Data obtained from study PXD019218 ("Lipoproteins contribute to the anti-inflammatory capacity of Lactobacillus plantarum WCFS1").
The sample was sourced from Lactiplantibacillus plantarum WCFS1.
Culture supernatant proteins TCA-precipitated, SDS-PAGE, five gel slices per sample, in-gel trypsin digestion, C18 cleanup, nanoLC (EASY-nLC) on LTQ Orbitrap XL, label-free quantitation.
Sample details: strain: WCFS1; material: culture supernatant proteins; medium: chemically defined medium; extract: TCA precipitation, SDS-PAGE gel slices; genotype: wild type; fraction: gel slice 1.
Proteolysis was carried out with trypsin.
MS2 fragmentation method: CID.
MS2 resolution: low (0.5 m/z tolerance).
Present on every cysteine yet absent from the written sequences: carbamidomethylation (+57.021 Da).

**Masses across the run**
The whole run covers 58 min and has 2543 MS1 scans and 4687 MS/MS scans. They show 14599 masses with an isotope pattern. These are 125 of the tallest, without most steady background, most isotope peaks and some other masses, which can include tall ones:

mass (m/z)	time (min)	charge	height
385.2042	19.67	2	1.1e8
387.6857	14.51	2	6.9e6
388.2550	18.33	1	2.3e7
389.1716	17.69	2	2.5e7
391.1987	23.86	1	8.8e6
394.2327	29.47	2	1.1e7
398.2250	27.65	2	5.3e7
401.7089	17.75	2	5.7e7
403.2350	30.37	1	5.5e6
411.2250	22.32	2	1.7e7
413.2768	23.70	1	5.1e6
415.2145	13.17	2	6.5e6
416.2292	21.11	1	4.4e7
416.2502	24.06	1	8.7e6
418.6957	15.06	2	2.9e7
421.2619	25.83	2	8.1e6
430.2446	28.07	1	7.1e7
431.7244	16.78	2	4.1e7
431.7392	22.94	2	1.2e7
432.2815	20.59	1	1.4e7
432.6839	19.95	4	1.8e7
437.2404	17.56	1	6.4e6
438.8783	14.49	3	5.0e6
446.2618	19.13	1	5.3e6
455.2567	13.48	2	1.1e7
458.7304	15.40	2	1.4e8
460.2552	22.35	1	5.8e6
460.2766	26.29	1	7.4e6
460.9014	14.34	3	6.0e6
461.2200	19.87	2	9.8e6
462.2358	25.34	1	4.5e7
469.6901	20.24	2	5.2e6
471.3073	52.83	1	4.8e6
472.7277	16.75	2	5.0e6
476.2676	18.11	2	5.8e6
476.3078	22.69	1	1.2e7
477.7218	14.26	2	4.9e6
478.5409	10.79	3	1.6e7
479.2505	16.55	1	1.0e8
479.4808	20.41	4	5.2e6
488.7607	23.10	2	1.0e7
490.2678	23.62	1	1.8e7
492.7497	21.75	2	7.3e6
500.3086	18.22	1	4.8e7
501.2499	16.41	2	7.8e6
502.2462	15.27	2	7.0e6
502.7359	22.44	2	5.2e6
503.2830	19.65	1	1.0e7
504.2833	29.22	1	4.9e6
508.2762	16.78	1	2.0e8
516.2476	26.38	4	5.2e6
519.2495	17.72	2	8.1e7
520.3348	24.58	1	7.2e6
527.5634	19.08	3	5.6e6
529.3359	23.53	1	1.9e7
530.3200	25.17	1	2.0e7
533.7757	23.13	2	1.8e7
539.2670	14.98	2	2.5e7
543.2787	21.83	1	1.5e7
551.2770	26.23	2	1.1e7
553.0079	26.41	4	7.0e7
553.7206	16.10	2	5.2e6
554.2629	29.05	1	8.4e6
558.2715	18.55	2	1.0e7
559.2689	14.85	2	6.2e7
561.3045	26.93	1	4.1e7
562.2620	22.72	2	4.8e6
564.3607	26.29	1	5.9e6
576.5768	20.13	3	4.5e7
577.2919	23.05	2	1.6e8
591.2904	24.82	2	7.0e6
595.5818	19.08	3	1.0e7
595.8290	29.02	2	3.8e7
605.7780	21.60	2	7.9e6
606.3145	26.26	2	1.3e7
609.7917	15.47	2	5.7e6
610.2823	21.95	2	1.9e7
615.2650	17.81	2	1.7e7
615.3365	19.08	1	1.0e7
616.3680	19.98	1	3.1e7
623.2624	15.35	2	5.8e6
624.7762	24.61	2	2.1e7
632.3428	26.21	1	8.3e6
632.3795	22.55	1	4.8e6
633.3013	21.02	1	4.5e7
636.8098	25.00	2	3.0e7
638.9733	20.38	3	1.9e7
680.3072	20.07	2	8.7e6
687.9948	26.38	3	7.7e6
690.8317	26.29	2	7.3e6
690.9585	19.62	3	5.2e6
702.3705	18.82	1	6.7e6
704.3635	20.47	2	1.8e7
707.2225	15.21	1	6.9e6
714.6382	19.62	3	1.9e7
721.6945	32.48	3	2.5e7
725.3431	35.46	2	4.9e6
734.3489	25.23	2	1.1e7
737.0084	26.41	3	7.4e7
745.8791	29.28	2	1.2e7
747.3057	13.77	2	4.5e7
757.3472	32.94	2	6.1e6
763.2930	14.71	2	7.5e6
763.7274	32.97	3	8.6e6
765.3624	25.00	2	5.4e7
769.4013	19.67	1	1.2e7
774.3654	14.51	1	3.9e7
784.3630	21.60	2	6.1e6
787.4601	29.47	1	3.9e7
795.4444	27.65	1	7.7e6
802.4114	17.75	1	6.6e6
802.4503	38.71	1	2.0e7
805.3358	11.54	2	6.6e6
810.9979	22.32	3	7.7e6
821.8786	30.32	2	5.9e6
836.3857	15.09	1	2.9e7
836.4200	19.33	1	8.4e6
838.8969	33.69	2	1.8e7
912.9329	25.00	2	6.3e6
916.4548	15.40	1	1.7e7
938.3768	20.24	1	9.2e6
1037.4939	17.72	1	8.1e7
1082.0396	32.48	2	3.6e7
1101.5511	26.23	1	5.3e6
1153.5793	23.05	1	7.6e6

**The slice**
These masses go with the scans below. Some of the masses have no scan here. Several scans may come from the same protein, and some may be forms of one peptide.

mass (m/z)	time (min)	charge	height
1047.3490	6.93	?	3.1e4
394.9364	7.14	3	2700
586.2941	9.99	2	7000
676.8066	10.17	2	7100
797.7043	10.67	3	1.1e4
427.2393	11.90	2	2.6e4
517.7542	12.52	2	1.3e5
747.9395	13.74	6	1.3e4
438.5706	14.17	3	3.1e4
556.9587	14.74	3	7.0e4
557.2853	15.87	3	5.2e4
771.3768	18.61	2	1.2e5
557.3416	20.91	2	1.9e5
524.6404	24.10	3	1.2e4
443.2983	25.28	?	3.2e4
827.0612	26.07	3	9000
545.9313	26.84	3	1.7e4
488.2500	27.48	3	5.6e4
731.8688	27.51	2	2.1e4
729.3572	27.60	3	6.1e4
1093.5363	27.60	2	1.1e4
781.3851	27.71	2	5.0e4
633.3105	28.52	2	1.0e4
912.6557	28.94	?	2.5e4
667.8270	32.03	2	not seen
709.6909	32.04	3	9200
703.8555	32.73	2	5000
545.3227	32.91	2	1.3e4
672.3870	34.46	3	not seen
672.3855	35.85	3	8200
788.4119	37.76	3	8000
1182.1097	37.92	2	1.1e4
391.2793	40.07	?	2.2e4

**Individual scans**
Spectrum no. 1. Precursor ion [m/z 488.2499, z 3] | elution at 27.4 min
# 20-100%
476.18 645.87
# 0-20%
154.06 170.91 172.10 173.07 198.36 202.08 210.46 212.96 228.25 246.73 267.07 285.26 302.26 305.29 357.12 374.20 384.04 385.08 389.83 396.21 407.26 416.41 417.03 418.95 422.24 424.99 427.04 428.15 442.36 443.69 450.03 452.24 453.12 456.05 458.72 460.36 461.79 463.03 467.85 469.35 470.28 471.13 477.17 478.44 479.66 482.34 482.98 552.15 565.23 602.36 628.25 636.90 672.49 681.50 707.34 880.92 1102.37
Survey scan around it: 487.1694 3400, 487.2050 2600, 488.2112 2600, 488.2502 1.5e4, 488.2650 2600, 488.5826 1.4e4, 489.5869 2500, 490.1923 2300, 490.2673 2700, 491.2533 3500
Best candidate: TASTFYVEFNRK, probability 0.98
Source protein: Oligopeptide ABC transporter, substrate binding protein (oppA, F9UN51)
Fragment assignments: 285.26 [y2-H2O]; 450.03 [b8^2+]; 469.35 [y7-H2O^2+]; 478.44 [y7^2+]; 482.34 [precursor-H2O^3+]; 552.15 [y8^2+]; 602.36 [y9^2+]; 636.90 [y10-H2O^2+]; 645.87 [y10^2+]; 672.49 [y11-H2O^2+]; 681.50 [y11^2+]

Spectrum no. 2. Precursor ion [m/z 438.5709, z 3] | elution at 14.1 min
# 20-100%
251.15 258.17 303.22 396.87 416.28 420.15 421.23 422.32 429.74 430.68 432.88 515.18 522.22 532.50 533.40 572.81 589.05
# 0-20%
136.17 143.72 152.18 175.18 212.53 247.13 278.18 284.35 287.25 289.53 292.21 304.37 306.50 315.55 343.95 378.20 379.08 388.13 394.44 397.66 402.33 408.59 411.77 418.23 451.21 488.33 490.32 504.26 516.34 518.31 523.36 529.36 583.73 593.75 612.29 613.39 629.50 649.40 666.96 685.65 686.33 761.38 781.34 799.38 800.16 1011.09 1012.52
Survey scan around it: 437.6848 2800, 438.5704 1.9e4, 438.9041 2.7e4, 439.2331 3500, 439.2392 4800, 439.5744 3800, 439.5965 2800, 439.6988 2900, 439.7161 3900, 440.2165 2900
Best candidate: HLTVAYNPDKR, probability 0.99
Source protein: Cell surface protein, CscB family (lp_3412, F9UU91)
Fragment assignments: 136.17 [imm. Y]; 152.18 [y2^2+]; 175.18 [y1]; 251.15 [b2]; 258.17 [y4^2+]; 303.22 [y2]; 396.87 [y6^2+]; 418.23 [y3]; 451.21 [b4]; 504.26 [b5-H2O]; 515.18 [y4]; 516.34 [y4 M+1]; 522.22 [b5]; 523.36 [b5 M+1]; 532.50 [y9^2+]; 589.05 [y10^2+]; 612.29 [y5-NH3]; 781.34 [b7-H2O]; 799.38 [b7]

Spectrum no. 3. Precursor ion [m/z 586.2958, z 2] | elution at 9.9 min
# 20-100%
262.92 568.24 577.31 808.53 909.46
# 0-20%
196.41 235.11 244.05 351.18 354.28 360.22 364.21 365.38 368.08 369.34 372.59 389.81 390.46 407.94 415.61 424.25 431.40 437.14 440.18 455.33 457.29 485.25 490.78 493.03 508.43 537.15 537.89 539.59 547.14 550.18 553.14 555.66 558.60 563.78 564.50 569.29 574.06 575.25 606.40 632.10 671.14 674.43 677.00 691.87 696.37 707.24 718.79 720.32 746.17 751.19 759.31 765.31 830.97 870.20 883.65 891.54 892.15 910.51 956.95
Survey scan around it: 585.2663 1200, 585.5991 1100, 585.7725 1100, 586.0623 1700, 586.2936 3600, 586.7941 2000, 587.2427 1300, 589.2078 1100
Best candidate: YVTTTTDTAAK, probability 0.98
Source protein: Mucus-binding protein, LPXTG-motif cell wall anchor (lp_3114, F9USM7)
Fragment assignments: 235.11 [a2]; 262.92 [b2]; 364.21 [b3]; 577.31 [precursor-H2O^2+]; 606.40 [y6]; 707.24 [y7]; 808.53 [y8]; 891.54 [y9-H2O]; 909.46 [y9]; 910.51 [y9 M+1]

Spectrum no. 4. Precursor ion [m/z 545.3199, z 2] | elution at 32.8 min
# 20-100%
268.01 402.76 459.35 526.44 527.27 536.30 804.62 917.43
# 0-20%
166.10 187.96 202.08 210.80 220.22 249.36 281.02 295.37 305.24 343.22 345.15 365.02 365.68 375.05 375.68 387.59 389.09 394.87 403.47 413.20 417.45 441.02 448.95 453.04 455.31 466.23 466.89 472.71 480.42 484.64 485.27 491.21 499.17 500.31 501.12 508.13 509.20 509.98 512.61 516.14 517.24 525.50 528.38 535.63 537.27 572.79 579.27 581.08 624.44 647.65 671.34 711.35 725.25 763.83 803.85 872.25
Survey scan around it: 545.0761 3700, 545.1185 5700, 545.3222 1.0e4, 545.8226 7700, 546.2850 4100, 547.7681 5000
Best candidate: ATLPQLTFAK, probability 0.99
Source protein: Cell surface protein, CscB family (lp_3412, F9UU91)
Fragment assignments: 268.01 [b3-H2O]; 365.02 [y3 or b4-H2O]; 402.76 [y7^2+]; 459.35 [y8^2+]; 466.23 [y4]; 501.12 [y9-H2O^2+ or y9-NH3^2+]; 536.30 [precursor-H2O^2+]; 579.27 [y5]; 725.25 [b7]; 804.62 [y7]; 872.25 [b8]; 917.43 [y8]

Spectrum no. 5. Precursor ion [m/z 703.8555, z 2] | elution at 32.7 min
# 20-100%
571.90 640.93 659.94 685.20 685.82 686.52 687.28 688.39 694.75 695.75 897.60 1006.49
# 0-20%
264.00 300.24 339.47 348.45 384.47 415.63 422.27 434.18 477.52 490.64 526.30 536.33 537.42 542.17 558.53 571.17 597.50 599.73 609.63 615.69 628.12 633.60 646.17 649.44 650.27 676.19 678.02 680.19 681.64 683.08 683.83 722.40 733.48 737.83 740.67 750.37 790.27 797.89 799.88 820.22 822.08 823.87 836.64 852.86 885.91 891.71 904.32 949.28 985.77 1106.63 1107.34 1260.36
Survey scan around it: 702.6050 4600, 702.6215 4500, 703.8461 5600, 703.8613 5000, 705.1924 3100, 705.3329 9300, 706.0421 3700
Best candidate: DPSTGLNLFNSNK, probability 0.99
Source protein: Oligopeptide ABC transporter, substrate binding protein (oppA, F9UN51)
Fragment assignments: 300.24 [b3]; 571.17 [b6]; 646.17 [y12^2+]; 685.20 [b7]; 694.75 [precursor-H2O^2+]; 695.75 [precursor-NH3^2+]; 722.40 [y6]; 949.28 [y8]; 1006.49 [y9]; 1107.34 [y10]; 1260.36 [b12]

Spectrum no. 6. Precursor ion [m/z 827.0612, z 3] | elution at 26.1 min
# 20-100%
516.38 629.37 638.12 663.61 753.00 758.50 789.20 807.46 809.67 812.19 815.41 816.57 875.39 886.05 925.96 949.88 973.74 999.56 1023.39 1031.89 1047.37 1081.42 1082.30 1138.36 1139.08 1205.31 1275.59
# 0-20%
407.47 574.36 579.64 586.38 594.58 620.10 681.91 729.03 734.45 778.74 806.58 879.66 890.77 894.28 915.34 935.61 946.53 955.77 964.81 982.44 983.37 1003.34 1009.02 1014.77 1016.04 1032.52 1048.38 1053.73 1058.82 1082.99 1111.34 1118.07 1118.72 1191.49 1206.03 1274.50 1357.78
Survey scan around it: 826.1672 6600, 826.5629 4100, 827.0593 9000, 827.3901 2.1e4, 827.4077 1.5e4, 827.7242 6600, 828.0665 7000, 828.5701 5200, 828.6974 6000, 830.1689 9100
Best candidate: YDSTHGTLNADVSATDDSIVVNGK, probability 0.90
Source protein: Glyceraldehyde-3-phosphate dehydrogenase (gapB, F9UM10)
Fragment assignments: 516.38 [y5]; 629.37 [y6]; 638.12 [b12^2+]; 758.50 [b15-H2O^2+]; 875.39 [b8]; 925.96 [b18^2+]; 946.53 [y9]; 982.44 [b19^2+]; 1031.89 [b20^2+]; 1047.37 [y10]; 1048.38 [y10 M+1]; 1081.42 [b21^2+]; 1118.72 [y11]; 1138.36 [b22^2+]; 1274.50 [b12]

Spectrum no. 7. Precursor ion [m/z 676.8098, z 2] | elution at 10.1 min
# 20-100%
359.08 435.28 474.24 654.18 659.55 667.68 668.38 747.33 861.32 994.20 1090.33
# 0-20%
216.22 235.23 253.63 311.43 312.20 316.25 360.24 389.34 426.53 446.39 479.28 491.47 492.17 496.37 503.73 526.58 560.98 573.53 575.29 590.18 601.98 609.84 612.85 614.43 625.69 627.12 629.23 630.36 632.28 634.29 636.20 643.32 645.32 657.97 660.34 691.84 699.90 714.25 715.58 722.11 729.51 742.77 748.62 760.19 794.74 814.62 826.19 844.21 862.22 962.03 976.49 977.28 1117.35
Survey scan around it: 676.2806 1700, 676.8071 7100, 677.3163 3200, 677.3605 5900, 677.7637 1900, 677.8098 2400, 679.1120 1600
Best candidate: VYDNNATTDPSR, probability 0.98
Source protein: Mucus-binding protein, LPXTG-motif cell wall anchor (lp_3114, F9USM7)
Fragment assignments: 235.23 [a2]; 359.08 [y3]; 474.24 [y4]; 479.28 [y9-H2O^2+]; 492.17 [b4]; 575.29 [y5]; 627.12 [y11^2+]; 667.68 [precursor-H2O^2+]; 747.33 [y7]; 760.19 [b7-H2O]; 844.21 [y8-NH3]; 861.32 [y8 or b8-H2O]; 994.20 [b9]; 1090.33 [y10]

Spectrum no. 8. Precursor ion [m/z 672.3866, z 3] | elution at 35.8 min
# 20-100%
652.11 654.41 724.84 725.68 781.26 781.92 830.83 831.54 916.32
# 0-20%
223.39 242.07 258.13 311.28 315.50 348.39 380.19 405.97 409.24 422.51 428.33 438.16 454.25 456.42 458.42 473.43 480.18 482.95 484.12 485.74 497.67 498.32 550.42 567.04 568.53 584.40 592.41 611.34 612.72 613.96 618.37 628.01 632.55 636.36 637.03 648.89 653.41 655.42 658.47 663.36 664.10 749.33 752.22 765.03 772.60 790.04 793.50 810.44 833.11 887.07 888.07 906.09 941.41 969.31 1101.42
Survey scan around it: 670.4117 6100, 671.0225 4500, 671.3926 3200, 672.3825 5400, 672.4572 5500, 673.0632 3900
Best candidate: ALGLVIPELNGKLQ[+0.9840]GHAQR, probability 0.50; or ALGLVIPELN[+0.9840]GKLQGHAQR, probability 0.25; or ALGLVIPELNGKLQGHAQ[+0.9840]R, probability 0.15
Source protein: Glyceraldehyde-3-phosphate dehydrogenase (gapB, F9UM10)
Fragment assignments (top candidate): 242.07 [b3]; 454.25 [b5]; 498.32 [y9^2+]; 568.53 [y5]; 611.34 [y17^3+]; 636.36 [a7]; 648.89 [y18^3+]; 724.84 [y13^2+ or b14^2+]; 772.60 [y14-H2O^2+]; 781.26 [y14^2+]; 793.50 [b8]; 810.44 [y7]; 830.83 [y15^2+]; 916.32 [y17^2+]

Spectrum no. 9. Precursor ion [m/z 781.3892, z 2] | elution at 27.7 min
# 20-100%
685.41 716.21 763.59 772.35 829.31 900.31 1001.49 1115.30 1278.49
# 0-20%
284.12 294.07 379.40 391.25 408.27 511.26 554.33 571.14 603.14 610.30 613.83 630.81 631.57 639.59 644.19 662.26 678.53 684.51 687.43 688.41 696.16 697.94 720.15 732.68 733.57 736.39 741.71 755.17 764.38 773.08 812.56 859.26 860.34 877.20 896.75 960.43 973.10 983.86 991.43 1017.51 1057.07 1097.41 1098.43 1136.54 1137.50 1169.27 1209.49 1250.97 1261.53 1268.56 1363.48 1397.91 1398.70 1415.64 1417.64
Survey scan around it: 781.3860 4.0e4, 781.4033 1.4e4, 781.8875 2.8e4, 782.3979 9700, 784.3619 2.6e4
Best candidate: GIIYNTAGSNYNFK, probability 0.99
Source protein: Oligopeptide ABC transporter, substrate binding protein (oppA, F9UN51)
Fragment assignments: 284.12 [b3]; 294.07 [y2]; 391.25 [y3-NH3]; 408.27 [y3]; 554.33 [y4-NH3]; 571.14 [y4]; 630.81 [y11-H2O^2+]; 644.19 [b6-H2O]; 662.26 [b6]; 685.41 [y5]; 687.43 [y12-H2O^2+]; 696.16 [y12^2+]; 733.57 [b7]; 755.17 [y6-NH3]; 829.31 [y7]; 859.26 [b9-H2O]; 860.34 [b9-NH3]; 900.31 [y8]; 991.43 [b10]; 1001.49 [y9]; 1097.41 [y10-H2O]; 1115.30 [y10]; 1136.54 [b11-H2O]; 1137.50 [b11-NH3]; 1261.53 [y11-NH3]; 1268.56 [b12]; 1278.49 [y11]; 1398.70 [b13-NH3]; 1415.64 [b13]

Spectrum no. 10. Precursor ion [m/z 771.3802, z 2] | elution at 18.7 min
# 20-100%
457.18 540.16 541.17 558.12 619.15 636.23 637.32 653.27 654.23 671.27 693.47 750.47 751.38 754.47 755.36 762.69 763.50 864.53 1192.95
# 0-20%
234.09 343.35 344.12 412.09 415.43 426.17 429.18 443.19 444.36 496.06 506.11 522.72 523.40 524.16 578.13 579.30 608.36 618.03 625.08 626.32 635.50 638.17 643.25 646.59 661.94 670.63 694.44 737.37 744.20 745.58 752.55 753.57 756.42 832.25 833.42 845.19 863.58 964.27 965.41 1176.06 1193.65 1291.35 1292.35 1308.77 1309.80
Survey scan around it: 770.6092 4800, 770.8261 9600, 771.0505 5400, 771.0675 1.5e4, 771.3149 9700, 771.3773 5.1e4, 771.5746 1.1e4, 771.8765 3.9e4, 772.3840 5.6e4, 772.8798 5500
Best candidate: SYVNNTLGN[+0.9840]GSTVSK, probability 0.55
Source protein: Oligopeptide ABC transporter, substrate binding protein (oppA, F9UN51), if the peptide is right
Fragment assignments: 234.09 [y2]; 540.16 [y11^2+]; 578.13 [b5 or y6]; 646.59 [y13^2+]; 693.47 [y7]; 694.44 [y7 M+1]; 750.47 [y8]; 762.69 [precursor-H2O^2+]; 863.58 [y9]; 1308.77 [b13]; 1309.80 [b13 M+1]

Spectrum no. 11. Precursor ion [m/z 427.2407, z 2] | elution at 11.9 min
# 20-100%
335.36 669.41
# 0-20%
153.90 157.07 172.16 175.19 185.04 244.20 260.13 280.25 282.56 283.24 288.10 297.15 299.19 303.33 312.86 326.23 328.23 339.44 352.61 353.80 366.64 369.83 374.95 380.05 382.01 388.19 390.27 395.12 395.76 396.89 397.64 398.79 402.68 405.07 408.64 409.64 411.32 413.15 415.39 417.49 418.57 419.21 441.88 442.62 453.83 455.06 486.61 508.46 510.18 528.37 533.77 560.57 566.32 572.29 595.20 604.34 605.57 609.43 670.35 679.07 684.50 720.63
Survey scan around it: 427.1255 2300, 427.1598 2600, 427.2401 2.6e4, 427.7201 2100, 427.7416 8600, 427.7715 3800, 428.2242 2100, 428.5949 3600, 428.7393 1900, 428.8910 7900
Best candidate: unidentified

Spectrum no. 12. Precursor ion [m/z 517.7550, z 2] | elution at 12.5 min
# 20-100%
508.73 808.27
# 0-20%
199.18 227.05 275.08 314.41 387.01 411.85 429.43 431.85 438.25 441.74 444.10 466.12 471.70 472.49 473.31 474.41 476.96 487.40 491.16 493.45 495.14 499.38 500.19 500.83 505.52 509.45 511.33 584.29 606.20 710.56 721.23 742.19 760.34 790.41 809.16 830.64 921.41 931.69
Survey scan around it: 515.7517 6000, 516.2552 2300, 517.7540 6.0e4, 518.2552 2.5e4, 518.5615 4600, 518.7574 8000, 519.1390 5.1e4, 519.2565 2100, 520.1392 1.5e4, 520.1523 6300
Best candidate: LLSDDTDAGK, probability 0.99
Source protein: Oligopeptide ABC transporter, substrate binding protein (oppA, F9UN51)
Fragment assignments: 199.18 [a2]; 227.05 [b2]; 275.08 [y3]; 491.16 [y5]; 508.73 [precursor-H2O^2+]; 606.20 [y6]; 721.23 [y7]; 808.27 [y8]; 809.16 [y8 M+1]

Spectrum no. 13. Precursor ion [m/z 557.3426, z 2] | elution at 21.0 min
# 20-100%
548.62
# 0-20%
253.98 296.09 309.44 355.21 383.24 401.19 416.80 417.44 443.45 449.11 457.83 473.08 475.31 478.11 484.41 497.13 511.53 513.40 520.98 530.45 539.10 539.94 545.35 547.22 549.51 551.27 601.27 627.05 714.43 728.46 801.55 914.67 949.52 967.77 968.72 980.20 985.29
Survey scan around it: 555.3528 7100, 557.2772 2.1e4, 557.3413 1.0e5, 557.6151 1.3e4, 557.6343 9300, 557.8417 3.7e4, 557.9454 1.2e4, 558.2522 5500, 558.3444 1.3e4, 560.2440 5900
Best candidate: QALSLAINRK, probability 0.99
Source protein: Oligopeptide ABC transporter, substrate binding protein (oppA, F9UN51)
Fragment assignments: 296.09 [b3-NH3]; 457.83 [y8^2+]; 530.45 [y4]; 548.62 [precursor-H2O^2+]; 601.27 [y5]; 801.55 [y7]

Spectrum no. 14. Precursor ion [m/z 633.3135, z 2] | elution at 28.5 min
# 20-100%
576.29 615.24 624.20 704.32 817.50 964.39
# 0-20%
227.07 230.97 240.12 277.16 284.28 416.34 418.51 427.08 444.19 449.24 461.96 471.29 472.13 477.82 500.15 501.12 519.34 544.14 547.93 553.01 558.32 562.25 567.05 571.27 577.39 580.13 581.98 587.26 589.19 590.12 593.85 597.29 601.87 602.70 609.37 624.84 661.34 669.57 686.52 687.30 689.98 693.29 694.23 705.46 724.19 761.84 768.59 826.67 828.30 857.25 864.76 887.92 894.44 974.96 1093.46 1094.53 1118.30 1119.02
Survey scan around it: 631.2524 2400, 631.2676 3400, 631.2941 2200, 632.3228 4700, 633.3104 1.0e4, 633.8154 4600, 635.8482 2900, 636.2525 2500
Best candidate: ATEFIQGGWEK, probability 0.99
Source protein: Oligopeptide ABC transporter, substrate binding protein (oppA, F9UN51)
Fragment assignments: 284.28 [b3-H2O]; 444.19 [y3-H2O]; 449.24 [b4]; 461.96 [y3]; 501.12 [y4-H2O]; 519.34 [y4]; 544.14 [b5-H2O]; 558.32 [y5-H2O]; 562.25 [b5]; 576.29 [y5]; 577.39 [y5 M+1]; 624.20 [precursor-H2O^2+]; 704.32 [y6]; 705.46 [y6 M+1]; 817.50 [y7]; 964.39 [y8]; 1093.46 [y9]; 1094.53 [y9 M+1]

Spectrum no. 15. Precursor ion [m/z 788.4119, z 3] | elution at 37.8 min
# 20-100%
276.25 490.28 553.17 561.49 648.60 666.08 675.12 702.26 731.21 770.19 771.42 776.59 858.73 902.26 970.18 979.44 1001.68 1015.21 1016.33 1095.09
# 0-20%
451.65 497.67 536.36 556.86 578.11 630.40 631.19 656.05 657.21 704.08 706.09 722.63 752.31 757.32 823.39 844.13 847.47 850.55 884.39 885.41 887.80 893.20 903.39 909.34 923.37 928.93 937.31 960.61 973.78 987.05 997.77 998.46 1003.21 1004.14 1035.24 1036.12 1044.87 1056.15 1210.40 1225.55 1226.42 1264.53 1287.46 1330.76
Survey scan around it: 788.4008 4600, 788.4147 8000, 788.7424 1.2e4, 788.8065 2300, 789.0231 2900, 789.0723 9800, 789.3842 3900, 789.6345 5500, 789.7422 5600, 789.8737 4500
Best candidate: QLM[+15.9949]NDQGVIPIYQQASATLTR, probability 0.90
Source protein: Oligopeptide ABC transporter, substrate binding protein (oppA, F9UN51)
Fragment assignments: 276.25 [y2]; 490.28 [y4]; 556.86 [b10^2+]; 561.49 [y5 or y10-NH3^2+]; 630.40 [y6-H2O]; 666.08 [y12-H2O^2+]; 675.12 [y12^2+]; 731.21 [y13^2+]; 847.47 [y8]; 858.73 [b15^2+]; 884.39 [b8-H2O]; 885.41 [b8-NH3]; 902.26 [b16^2+ or b8]; 937.31 [b17^2+]; 998.46 [b9-NH3]; 1015.21 [b9]; 1016.33 [b9 M+1]; 1044.87 [b19^2+]; 1095.09 [b20^2+]; 1225.55 [b11]; 1226.42 [b11 M+1]

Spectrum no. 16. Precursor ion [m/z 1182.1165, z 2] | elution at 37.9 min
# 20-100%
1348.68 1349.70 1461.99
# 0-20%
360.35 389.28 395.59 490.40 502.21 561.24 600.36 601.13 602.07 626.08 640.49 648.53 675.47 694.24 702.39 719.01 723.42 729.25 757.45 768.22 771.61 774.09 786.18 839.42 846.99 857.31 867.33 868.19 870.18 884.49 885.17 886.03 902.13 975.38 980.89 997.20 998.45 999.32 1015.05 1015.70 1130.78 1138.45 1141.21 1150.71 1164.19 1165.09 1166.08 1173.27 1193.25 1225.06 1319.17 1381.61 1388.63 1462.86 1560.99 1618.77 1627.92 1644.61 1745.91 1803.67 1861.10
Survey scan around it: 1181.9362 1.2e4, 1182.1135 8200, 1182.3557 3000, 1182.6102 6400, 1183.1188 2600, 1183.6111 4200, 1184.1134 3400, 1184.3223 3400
Best candidate: QLM[+15.9949]NDQGVIPIYQQASATLTR, probability 0.99
Source protein: Oligopeptide ABC transporter, substrate binding protein (oppA, F9UN51)
Fragment assignments: 490.40 [y4]; 561.24 [y5]; 601.13 [b5-NH3]; 648.53 [y6]; 729.25 [b6-NH3]; 786.18 [b7-NH3]; 884.49 [b8-H2O]; 885.17 [b8-NH3]; 886.03 [b8-NH3 M+1]; 902.13 [b8]; 975.38 [y9]; 997.20 [b9-H2O]; 998.45 [b9-NH3]; 999.32 [b9-NH3 M+1]; 1138.45 [y10]; 1173.27 [precursor-H2O^2+]; 1348.68 [y12]; 1349.70 [y12 M+1]; 1388.63 [b12]; 1461.99 [y13]; 1462.86 [y13 M+1]; 1560.99 [y14]; 1644.61 [b14]; 1745.91 [y16]; 1861.10 [y17]

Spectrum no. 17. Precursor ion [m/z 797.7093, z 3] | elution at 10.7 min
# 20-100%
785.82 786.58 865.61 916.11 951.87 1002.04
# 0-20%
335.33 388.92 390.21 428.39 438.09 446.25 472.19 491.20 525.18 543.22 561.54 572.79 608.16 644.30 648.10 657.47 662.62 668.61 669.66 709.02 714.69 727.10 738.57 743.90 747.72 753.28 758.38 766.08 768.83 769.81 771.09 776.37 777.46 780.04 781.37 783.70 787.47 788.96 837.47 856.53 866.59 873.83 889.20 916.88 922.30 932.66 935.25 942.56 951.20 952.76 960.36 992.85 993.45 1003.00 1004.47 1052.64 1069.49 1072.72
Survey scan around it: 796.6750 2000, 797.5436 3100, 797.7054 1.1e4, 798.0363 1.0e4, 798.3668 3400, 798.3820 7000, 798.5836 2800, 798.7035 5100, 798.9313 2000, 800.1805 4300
Best candidate: DDGTTATGTDTASTSSSTTKSVTAK, probability 0.90
Source protein: Cell surface protein, LPXTG-motif cell wall anchor (lp_2925, F9US12)
Fragment assignments: 561.54 [b6]; 644.30 [b7-H2O]; 662.62 [b7]; 865.61 [y18^2+]; 916.11 [y19^2+]; 951.87 [y20^2+]; 1002.04 [y21^2+]

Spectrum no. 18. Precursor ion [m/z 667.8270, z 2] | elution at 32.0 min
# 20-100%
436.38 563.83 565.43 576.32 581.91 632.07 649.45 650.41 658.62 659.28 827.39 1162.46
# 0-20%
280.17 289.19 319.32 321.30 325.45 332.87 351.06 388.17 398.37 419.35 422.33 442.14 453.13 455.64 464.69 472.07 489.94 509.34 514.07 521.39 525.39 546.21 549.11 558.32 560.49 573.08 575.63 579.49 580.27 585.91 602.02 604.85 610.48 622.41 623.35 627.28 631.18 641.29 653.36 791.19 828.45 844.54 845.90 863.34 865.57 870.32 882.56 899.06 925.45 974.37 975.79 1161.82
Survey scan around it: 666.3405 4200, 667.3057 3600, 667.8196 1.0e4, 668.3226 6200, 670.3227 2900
Best candidate: TASTFYVEFNR, probability 0.99
Source protein: Oligopeptide ABC transporter, substrate binding protein (oppA, F9UN51)
Fragment assignments: 289.19 [y2]; 436.38 [y3]; 565.43 [y4]; 581.91 [y9^2+]; 653.36 [b6-H2O]; 658.62 [precursor-H2O^2+]; 827.39 [y6]; 828.45 [y6 M+1]; 974.37 [y7]; 1162.46 [y9]

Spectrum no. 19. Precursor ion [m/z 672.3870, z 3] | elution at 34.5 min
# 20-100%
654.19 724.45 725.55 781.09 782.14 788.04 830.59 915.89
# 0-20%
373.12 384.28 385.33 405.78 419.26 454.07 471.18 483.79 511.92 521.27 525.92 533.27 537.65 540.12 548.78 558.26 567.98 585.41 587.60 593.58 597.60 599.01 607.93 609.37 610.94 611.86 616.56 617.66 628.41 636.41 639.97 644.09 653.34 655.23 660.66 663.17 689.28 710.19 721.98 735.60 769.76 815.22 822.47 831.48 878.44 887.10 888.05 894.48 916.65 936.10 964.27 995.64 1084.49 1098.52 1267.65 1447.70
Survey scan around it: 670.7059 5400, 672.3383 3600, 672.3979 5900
Best candidate: ALGLVIPELNGKLQ[+0.9840]GHAQR, probability 0.10; or ALGLVIPELN[+0.9840]GKLQGHAQR, probability 0.10; or ALGLVIPELNGKLQGHAQ[+0.9840]R, probability 0.05
Source protein: Glyceraldehyde-3-phosphate dehydrogenase (gapB, F9UM10), if the peptide is right
Fragment assignments (top candidate): 405.78 [y7^2+]; 454.07 [b9^2+ or b5]; 521.27 [y14^3+]; 636.41 [a7]; 724.45 [b14^2+]; 781.09 [y14^2+]; 830.59 [y15^2+]; 915.89 [y17^2+]; 995.64 [y9]; 1447.70 [b14]

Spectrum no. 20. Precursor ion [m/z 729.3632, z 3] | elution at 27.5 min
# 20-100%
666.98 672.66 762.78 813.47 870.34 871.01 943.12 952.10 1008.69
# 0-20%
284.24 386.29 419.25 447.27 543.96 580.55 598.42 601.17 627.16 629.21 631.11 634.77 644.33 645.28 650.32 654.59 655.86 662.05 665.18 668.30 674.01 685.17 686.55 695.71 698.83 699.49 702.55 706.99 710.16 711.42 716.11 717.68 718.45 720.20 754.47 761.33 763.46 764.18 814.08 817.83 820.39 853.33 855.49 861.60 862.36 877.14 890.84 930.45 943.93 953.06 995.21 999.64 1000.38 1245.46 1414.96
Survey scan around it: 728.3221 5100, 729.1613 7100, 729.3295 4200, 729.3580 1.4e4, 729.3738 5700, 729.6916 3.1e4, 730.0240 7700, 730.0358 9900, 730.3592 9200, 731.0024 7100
Best candidate: GIIYNTAGSNYNFKYM[+15.9949]SVK, probability 0.99
Source protein: Oligopeptide ABC transporter, substrate binding protein (oppA, F9UN51)
Fragment assignments: 284.24 [b3]; 386.29 [y6^2+]; 447.27 [b4]; 598.42 [y9^2+]; 629.21 [y16-H2O^3+]; 634.77 [b12^2+]; 644.33 [b6-H2O]; 672.66 [y17^3+]; 698.83 [y11^2+]; 762.78 [y13^2+]; 813.47 [y14^2+]; 861.60 [y15-H2O^2+]; 870.34 [y15^2+]; 943.12 [y16-H2O^2+]; 952.10 [y16^2+]; 1008.69 [y17^2+]

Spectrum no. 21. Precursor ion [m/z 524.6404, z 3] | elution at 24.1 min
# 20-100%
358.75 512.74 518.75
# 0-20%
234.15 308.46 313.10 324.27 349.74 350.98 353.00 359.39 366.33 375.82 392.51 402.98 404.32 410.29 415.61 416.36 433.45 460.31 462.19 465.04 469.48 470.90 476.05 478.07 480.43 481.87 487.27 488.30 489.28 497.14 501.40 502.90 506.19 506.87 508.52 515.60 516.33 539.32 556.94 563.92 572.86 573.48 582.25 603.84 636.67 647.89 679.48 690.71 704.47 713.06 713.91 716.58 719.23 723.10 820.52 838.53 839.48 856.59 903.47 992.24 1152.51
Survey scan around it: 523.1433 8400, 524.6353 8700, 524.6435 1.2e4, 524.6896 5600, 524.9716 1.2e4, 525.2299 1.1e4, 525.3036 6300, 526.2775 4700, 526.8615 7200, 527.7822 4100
Best candidate: EGLKEIGETKLNIK, probability 0.98
Source protein: Oligopeptide ABC transporter, substrate binding protein (oppA, F9UN51)
Fragment assignments: 358.75 [y6^2+]; 410.29 [b4-H2O]; 481.87 [y13^3+]; 487.27 [y4]; 508.52 [y9^2+]; 518.75 [precursor-H2O^3+]; 572.86 [y10^2+]; 716.58 [y6]; 838.53 [b8-H2O]; 839.48 [b8-H2O M+1]; 856.59 [b8]

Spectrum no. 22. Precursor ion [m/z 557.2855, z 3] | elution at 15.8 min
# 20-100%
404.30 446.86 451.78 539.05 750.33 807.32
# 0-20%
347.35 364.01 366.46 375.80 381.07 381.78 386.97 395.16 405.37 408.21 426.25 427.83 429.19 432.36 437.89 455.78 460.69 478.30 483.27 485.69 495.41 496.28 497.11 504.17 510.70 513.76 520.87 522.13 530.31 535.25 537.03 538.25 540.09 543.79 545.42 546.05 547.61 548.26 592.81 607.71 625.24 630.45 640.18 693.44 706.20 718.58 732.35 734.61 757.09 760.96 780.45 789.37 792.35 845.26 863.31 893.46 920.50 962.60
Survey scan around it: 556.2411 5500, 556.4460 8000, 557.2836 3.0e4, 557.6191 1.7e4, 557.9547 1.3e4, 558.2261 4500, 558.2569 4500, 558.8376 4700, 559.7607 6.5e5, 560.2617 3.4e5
Best candidate: KSYVNNTLGN[+0.9840]GSTVSK, probability 0.70
Source protein: Oligopeptide ABC transporter, substrate binding protein (oppA, F9UN51), if the peptide is right
Fragment assignments: 404.30 [b7^2+]; 432.36 [y9^2+]; 451.78 [b8-H2O^2+]; 460.69 [b8^2+]; 478.30 [b4]; 504.17 [y5-NH3]; 706.20 [b6]; 750.33 [y8]; 807.32 [b7]; 863.31 [y9]; 920.50 [b8]

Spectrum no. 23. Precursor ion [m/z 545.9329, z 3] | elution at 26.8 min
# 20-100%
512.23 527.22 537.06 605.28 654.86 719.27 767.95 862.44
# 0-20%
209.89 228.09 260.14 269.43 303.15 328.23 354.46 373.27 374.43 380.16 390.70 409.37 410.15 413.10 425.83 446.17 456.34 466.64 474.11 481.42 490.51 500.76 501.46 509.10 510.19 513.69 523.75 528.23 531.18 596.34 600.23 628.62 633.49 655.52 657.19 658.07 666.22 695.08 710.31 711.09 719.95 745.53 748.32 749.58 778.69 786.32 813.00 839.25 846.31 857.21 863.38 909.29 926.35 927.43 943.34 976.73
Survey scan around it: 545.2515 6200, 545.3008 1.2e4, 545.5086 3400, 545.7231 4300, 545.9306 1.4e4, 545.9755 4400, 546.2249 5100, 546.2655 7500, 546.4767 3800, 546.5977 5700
Best candidate: TPEVDDEALEKFDK, probability 0.99
Source protein: Beta-lactoglobulin (LGB, P02754, Bos taurus), a common contaminant
Fragment assignments: 269.43 [y4^2+]; 328.23 [b3]; 409.37 [y3]; 425.83 [y7^2+]; 481.42 [y8-H2O^2+]; 490.51 [y8^2+]; 512.23 [y13^3+]; 537.06 [y4]; 605.28 [y10^2+ or b11-H2O^2+]; 654.86 [y11^2+]; 657.19 [b6]; 666.22 [y5]; 719.27 [y12^2+]; 745.53 [b13^2+]; 767.95 [y13^2+]; 786.32 [b7]; 857.21 [b8]

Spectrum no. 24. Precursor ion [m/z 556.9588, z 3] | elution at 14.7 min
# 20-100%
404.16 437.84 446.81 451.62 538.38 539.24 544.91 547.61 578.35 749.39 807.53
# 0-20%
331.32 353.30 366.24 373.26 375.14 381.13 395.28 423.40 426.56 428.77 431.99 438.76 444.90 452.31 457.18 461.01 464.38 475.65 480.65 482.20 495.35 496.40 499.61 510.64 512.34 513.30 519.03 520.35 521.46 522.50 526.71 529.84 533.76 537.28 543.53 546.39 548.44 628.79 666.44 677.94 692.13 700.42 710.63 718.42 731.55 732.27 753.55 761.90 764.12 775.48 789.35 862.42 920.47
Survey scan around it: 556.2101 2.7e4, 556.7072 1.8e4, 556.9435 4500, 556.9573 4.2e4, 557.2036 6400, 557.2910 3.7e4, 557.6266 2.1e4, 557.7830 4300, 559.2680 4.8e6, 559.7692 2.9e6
Best candidate: KSYVNNTLGNGSTVSK, probability 0.99
Source protein: Oligopeptide ABC transporter, substrate binding protein (oppA, F9UN51)
Fragment assignments: 375.14 [y8^2+]; 404.16 [b7^2+]; 431.99 [y9^2+]; 461.01 [b8^2+]; 537.28 [b10-H2O^2+]; 539.24 [y11^2+]; 546.39 [b10^2+]; 578.35 [y6]; 749.39 [y8]; 789.35 [b7-H2O]; 807.53 [b7]; 862.42 [y9]; 920.47 [b8]

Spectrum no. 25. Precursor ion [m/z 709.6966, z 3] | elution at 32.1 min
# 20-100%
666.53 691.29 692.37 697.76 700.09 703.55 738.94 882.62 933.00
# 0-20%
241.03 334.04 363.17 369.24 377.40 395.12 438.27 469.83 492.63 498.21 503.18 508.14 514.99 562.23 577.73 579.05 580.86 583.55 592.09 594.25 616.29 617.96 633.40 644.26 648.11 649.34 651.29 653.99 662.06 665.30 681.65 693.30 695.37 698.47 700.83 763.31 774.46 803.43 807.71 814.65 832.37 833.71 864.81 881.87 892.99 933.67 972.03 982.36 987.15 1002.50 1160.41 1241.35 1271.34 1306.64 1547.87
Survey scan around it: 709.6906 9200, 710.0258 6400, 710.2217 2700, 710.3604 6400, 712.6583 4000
Best candidate: DFTTDAAVPSAVDYNLTKAK, probability 0.90
Source protein: Oligopeptide ABC transporter, substrate binding protein (oppA, F9UN51)
Fragment assignments: 503.18 [b10^2+]; 562.23 [b5-H2O or y10^2+]; 651.29 [b6]; 653.99 [y12^2+]; 703.55 [y13^2+]; 738.94 [y14^2+]; 774.46 [y15^2+]; 803.43 [b8-H2O]; 882.62 [y17^2+ or b17-H2O^2+]; 933.00 [y18^2+]; 1306.64 [y12]; 1547.87 [y15]

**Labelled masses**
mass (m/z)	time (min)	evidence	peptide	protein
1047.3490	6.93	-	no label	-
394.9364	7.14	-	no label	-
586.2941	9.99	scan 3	YVTTTTDTAAK	Mucus-binding protein, LPXTG-motif cell wall anchor (F9USM7)
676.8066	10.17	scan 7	VYDNNATTDPSR	Mucus-binding protein, LPXTG-motif cell wall anchor (F9USM7)
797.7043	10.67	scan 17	DDGTTATGTDTASTSSSTTKSVTAK	Cell surface protein, LPXTG-motif cell wall anchor (F9US12)
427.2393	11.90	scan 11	no label	-
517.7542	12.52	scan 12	LLSDDTDAGK	oppA
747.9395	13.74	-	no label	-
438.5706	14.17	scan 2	HLTVAYNPDKR	Cell surface protein, CscB family (F9UU91)
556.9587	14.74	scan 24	KSYVNNTLGNGSTVSK	oppA
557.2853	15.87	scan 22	KSYVNNTLGN[+0.9840]GSTVSK (uncertain)	oppA, if the peptide is right
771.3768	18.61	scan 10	SYVNNTLGN[+0.9840]GSTVSK (uncertain)	oppA, if the peptide is right
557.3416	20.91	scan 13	QALSLAINRK	oppA
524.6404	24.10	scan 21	EGLKEIGETKLNIK	oppA
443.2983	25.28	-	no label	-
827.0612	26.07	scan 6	YDSTHGTLNADVSATDDSIVVNGK	gapB
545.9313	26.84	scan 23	TPEVDDEALEKFDK	LGB of Bos taurus, a contaminant
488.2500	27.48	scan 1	TASTFYVEFNRK	oppA
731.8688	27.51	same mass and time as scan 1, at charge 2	TASTFYVEFNRK	oppA
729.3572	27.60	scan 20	GIIYNTAGSNYNFKYM[+15.9949]SVK	oppA
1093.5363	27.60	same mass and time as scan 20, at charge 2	GIIYNTAGSNYNFKYM[+15.9949]SVK	oppA
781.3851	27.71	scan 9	GIIYNTAGSNYNFK	oppA
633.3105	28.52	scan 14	ATEFIQGGWEK	oppA
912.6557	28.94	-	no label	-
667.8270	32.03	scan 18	TASTFYVEFNR	oppA
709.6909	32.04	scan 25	DFTTDAAVPSAVDYNLTKAK	oppA
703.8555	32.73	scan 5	DPSTGLNLFNSNK	oppA
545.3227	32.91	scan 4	ATLPQLTFAK	Cell surface protein, CscB family (F9UU91)
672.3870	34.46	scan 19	ALGLVIPELNGKLQ[+0.9840]GHAQR (only a guess)	gapB, if the peptide is right
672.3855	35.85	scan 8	ALGLVIPELNGKLQ[+0.9840]GHAQR (site uncertain)	gapB
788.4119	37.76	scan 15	QLM[+15.9949]NDQGVIPIYQQASATLTR	oppA
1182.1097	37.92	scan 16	QLM[+15.9949]NDQGVIPIYQQASATLTR	oppA
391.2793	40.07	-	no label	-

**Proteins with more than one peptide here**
- Scans 1, 5, 9, 12, 13, 14, 15, 16, 18, 20, 21, 24 and 25: 12 peptides of Oligopeptide ABC transporter, substrate binding protein (oppA, F9UN51). These scans cover residues 250-262, 287-298, 315-339, 355-374, 379-402, 404-414, 504-524 and 529-547 of its 547 residues. Scans 10 and 22 may belong here too.
- Scans 2 and 4: 2 peptides of Cell surface protein, CscB family (lp_3412, F9UU91). These scans cover residues 25-34 and 103-113 of its 1136 residues.
- Scans 3 and 7: 2 peptides of Mucus-binding protein, LPXTG-motif cell wall anchor (lp_3114, F9USM7). These scans cover residues 839-849 and 858-869 of its 2032 residues.
- Scans 6 and 8: 2 peptides of Glyceraldehyde-3-phosphate dehydrogenase (gapB, F9UM10). These scans cover residues 51-74 and 221-239 of its 340 residues. Scan 19 may belong here too.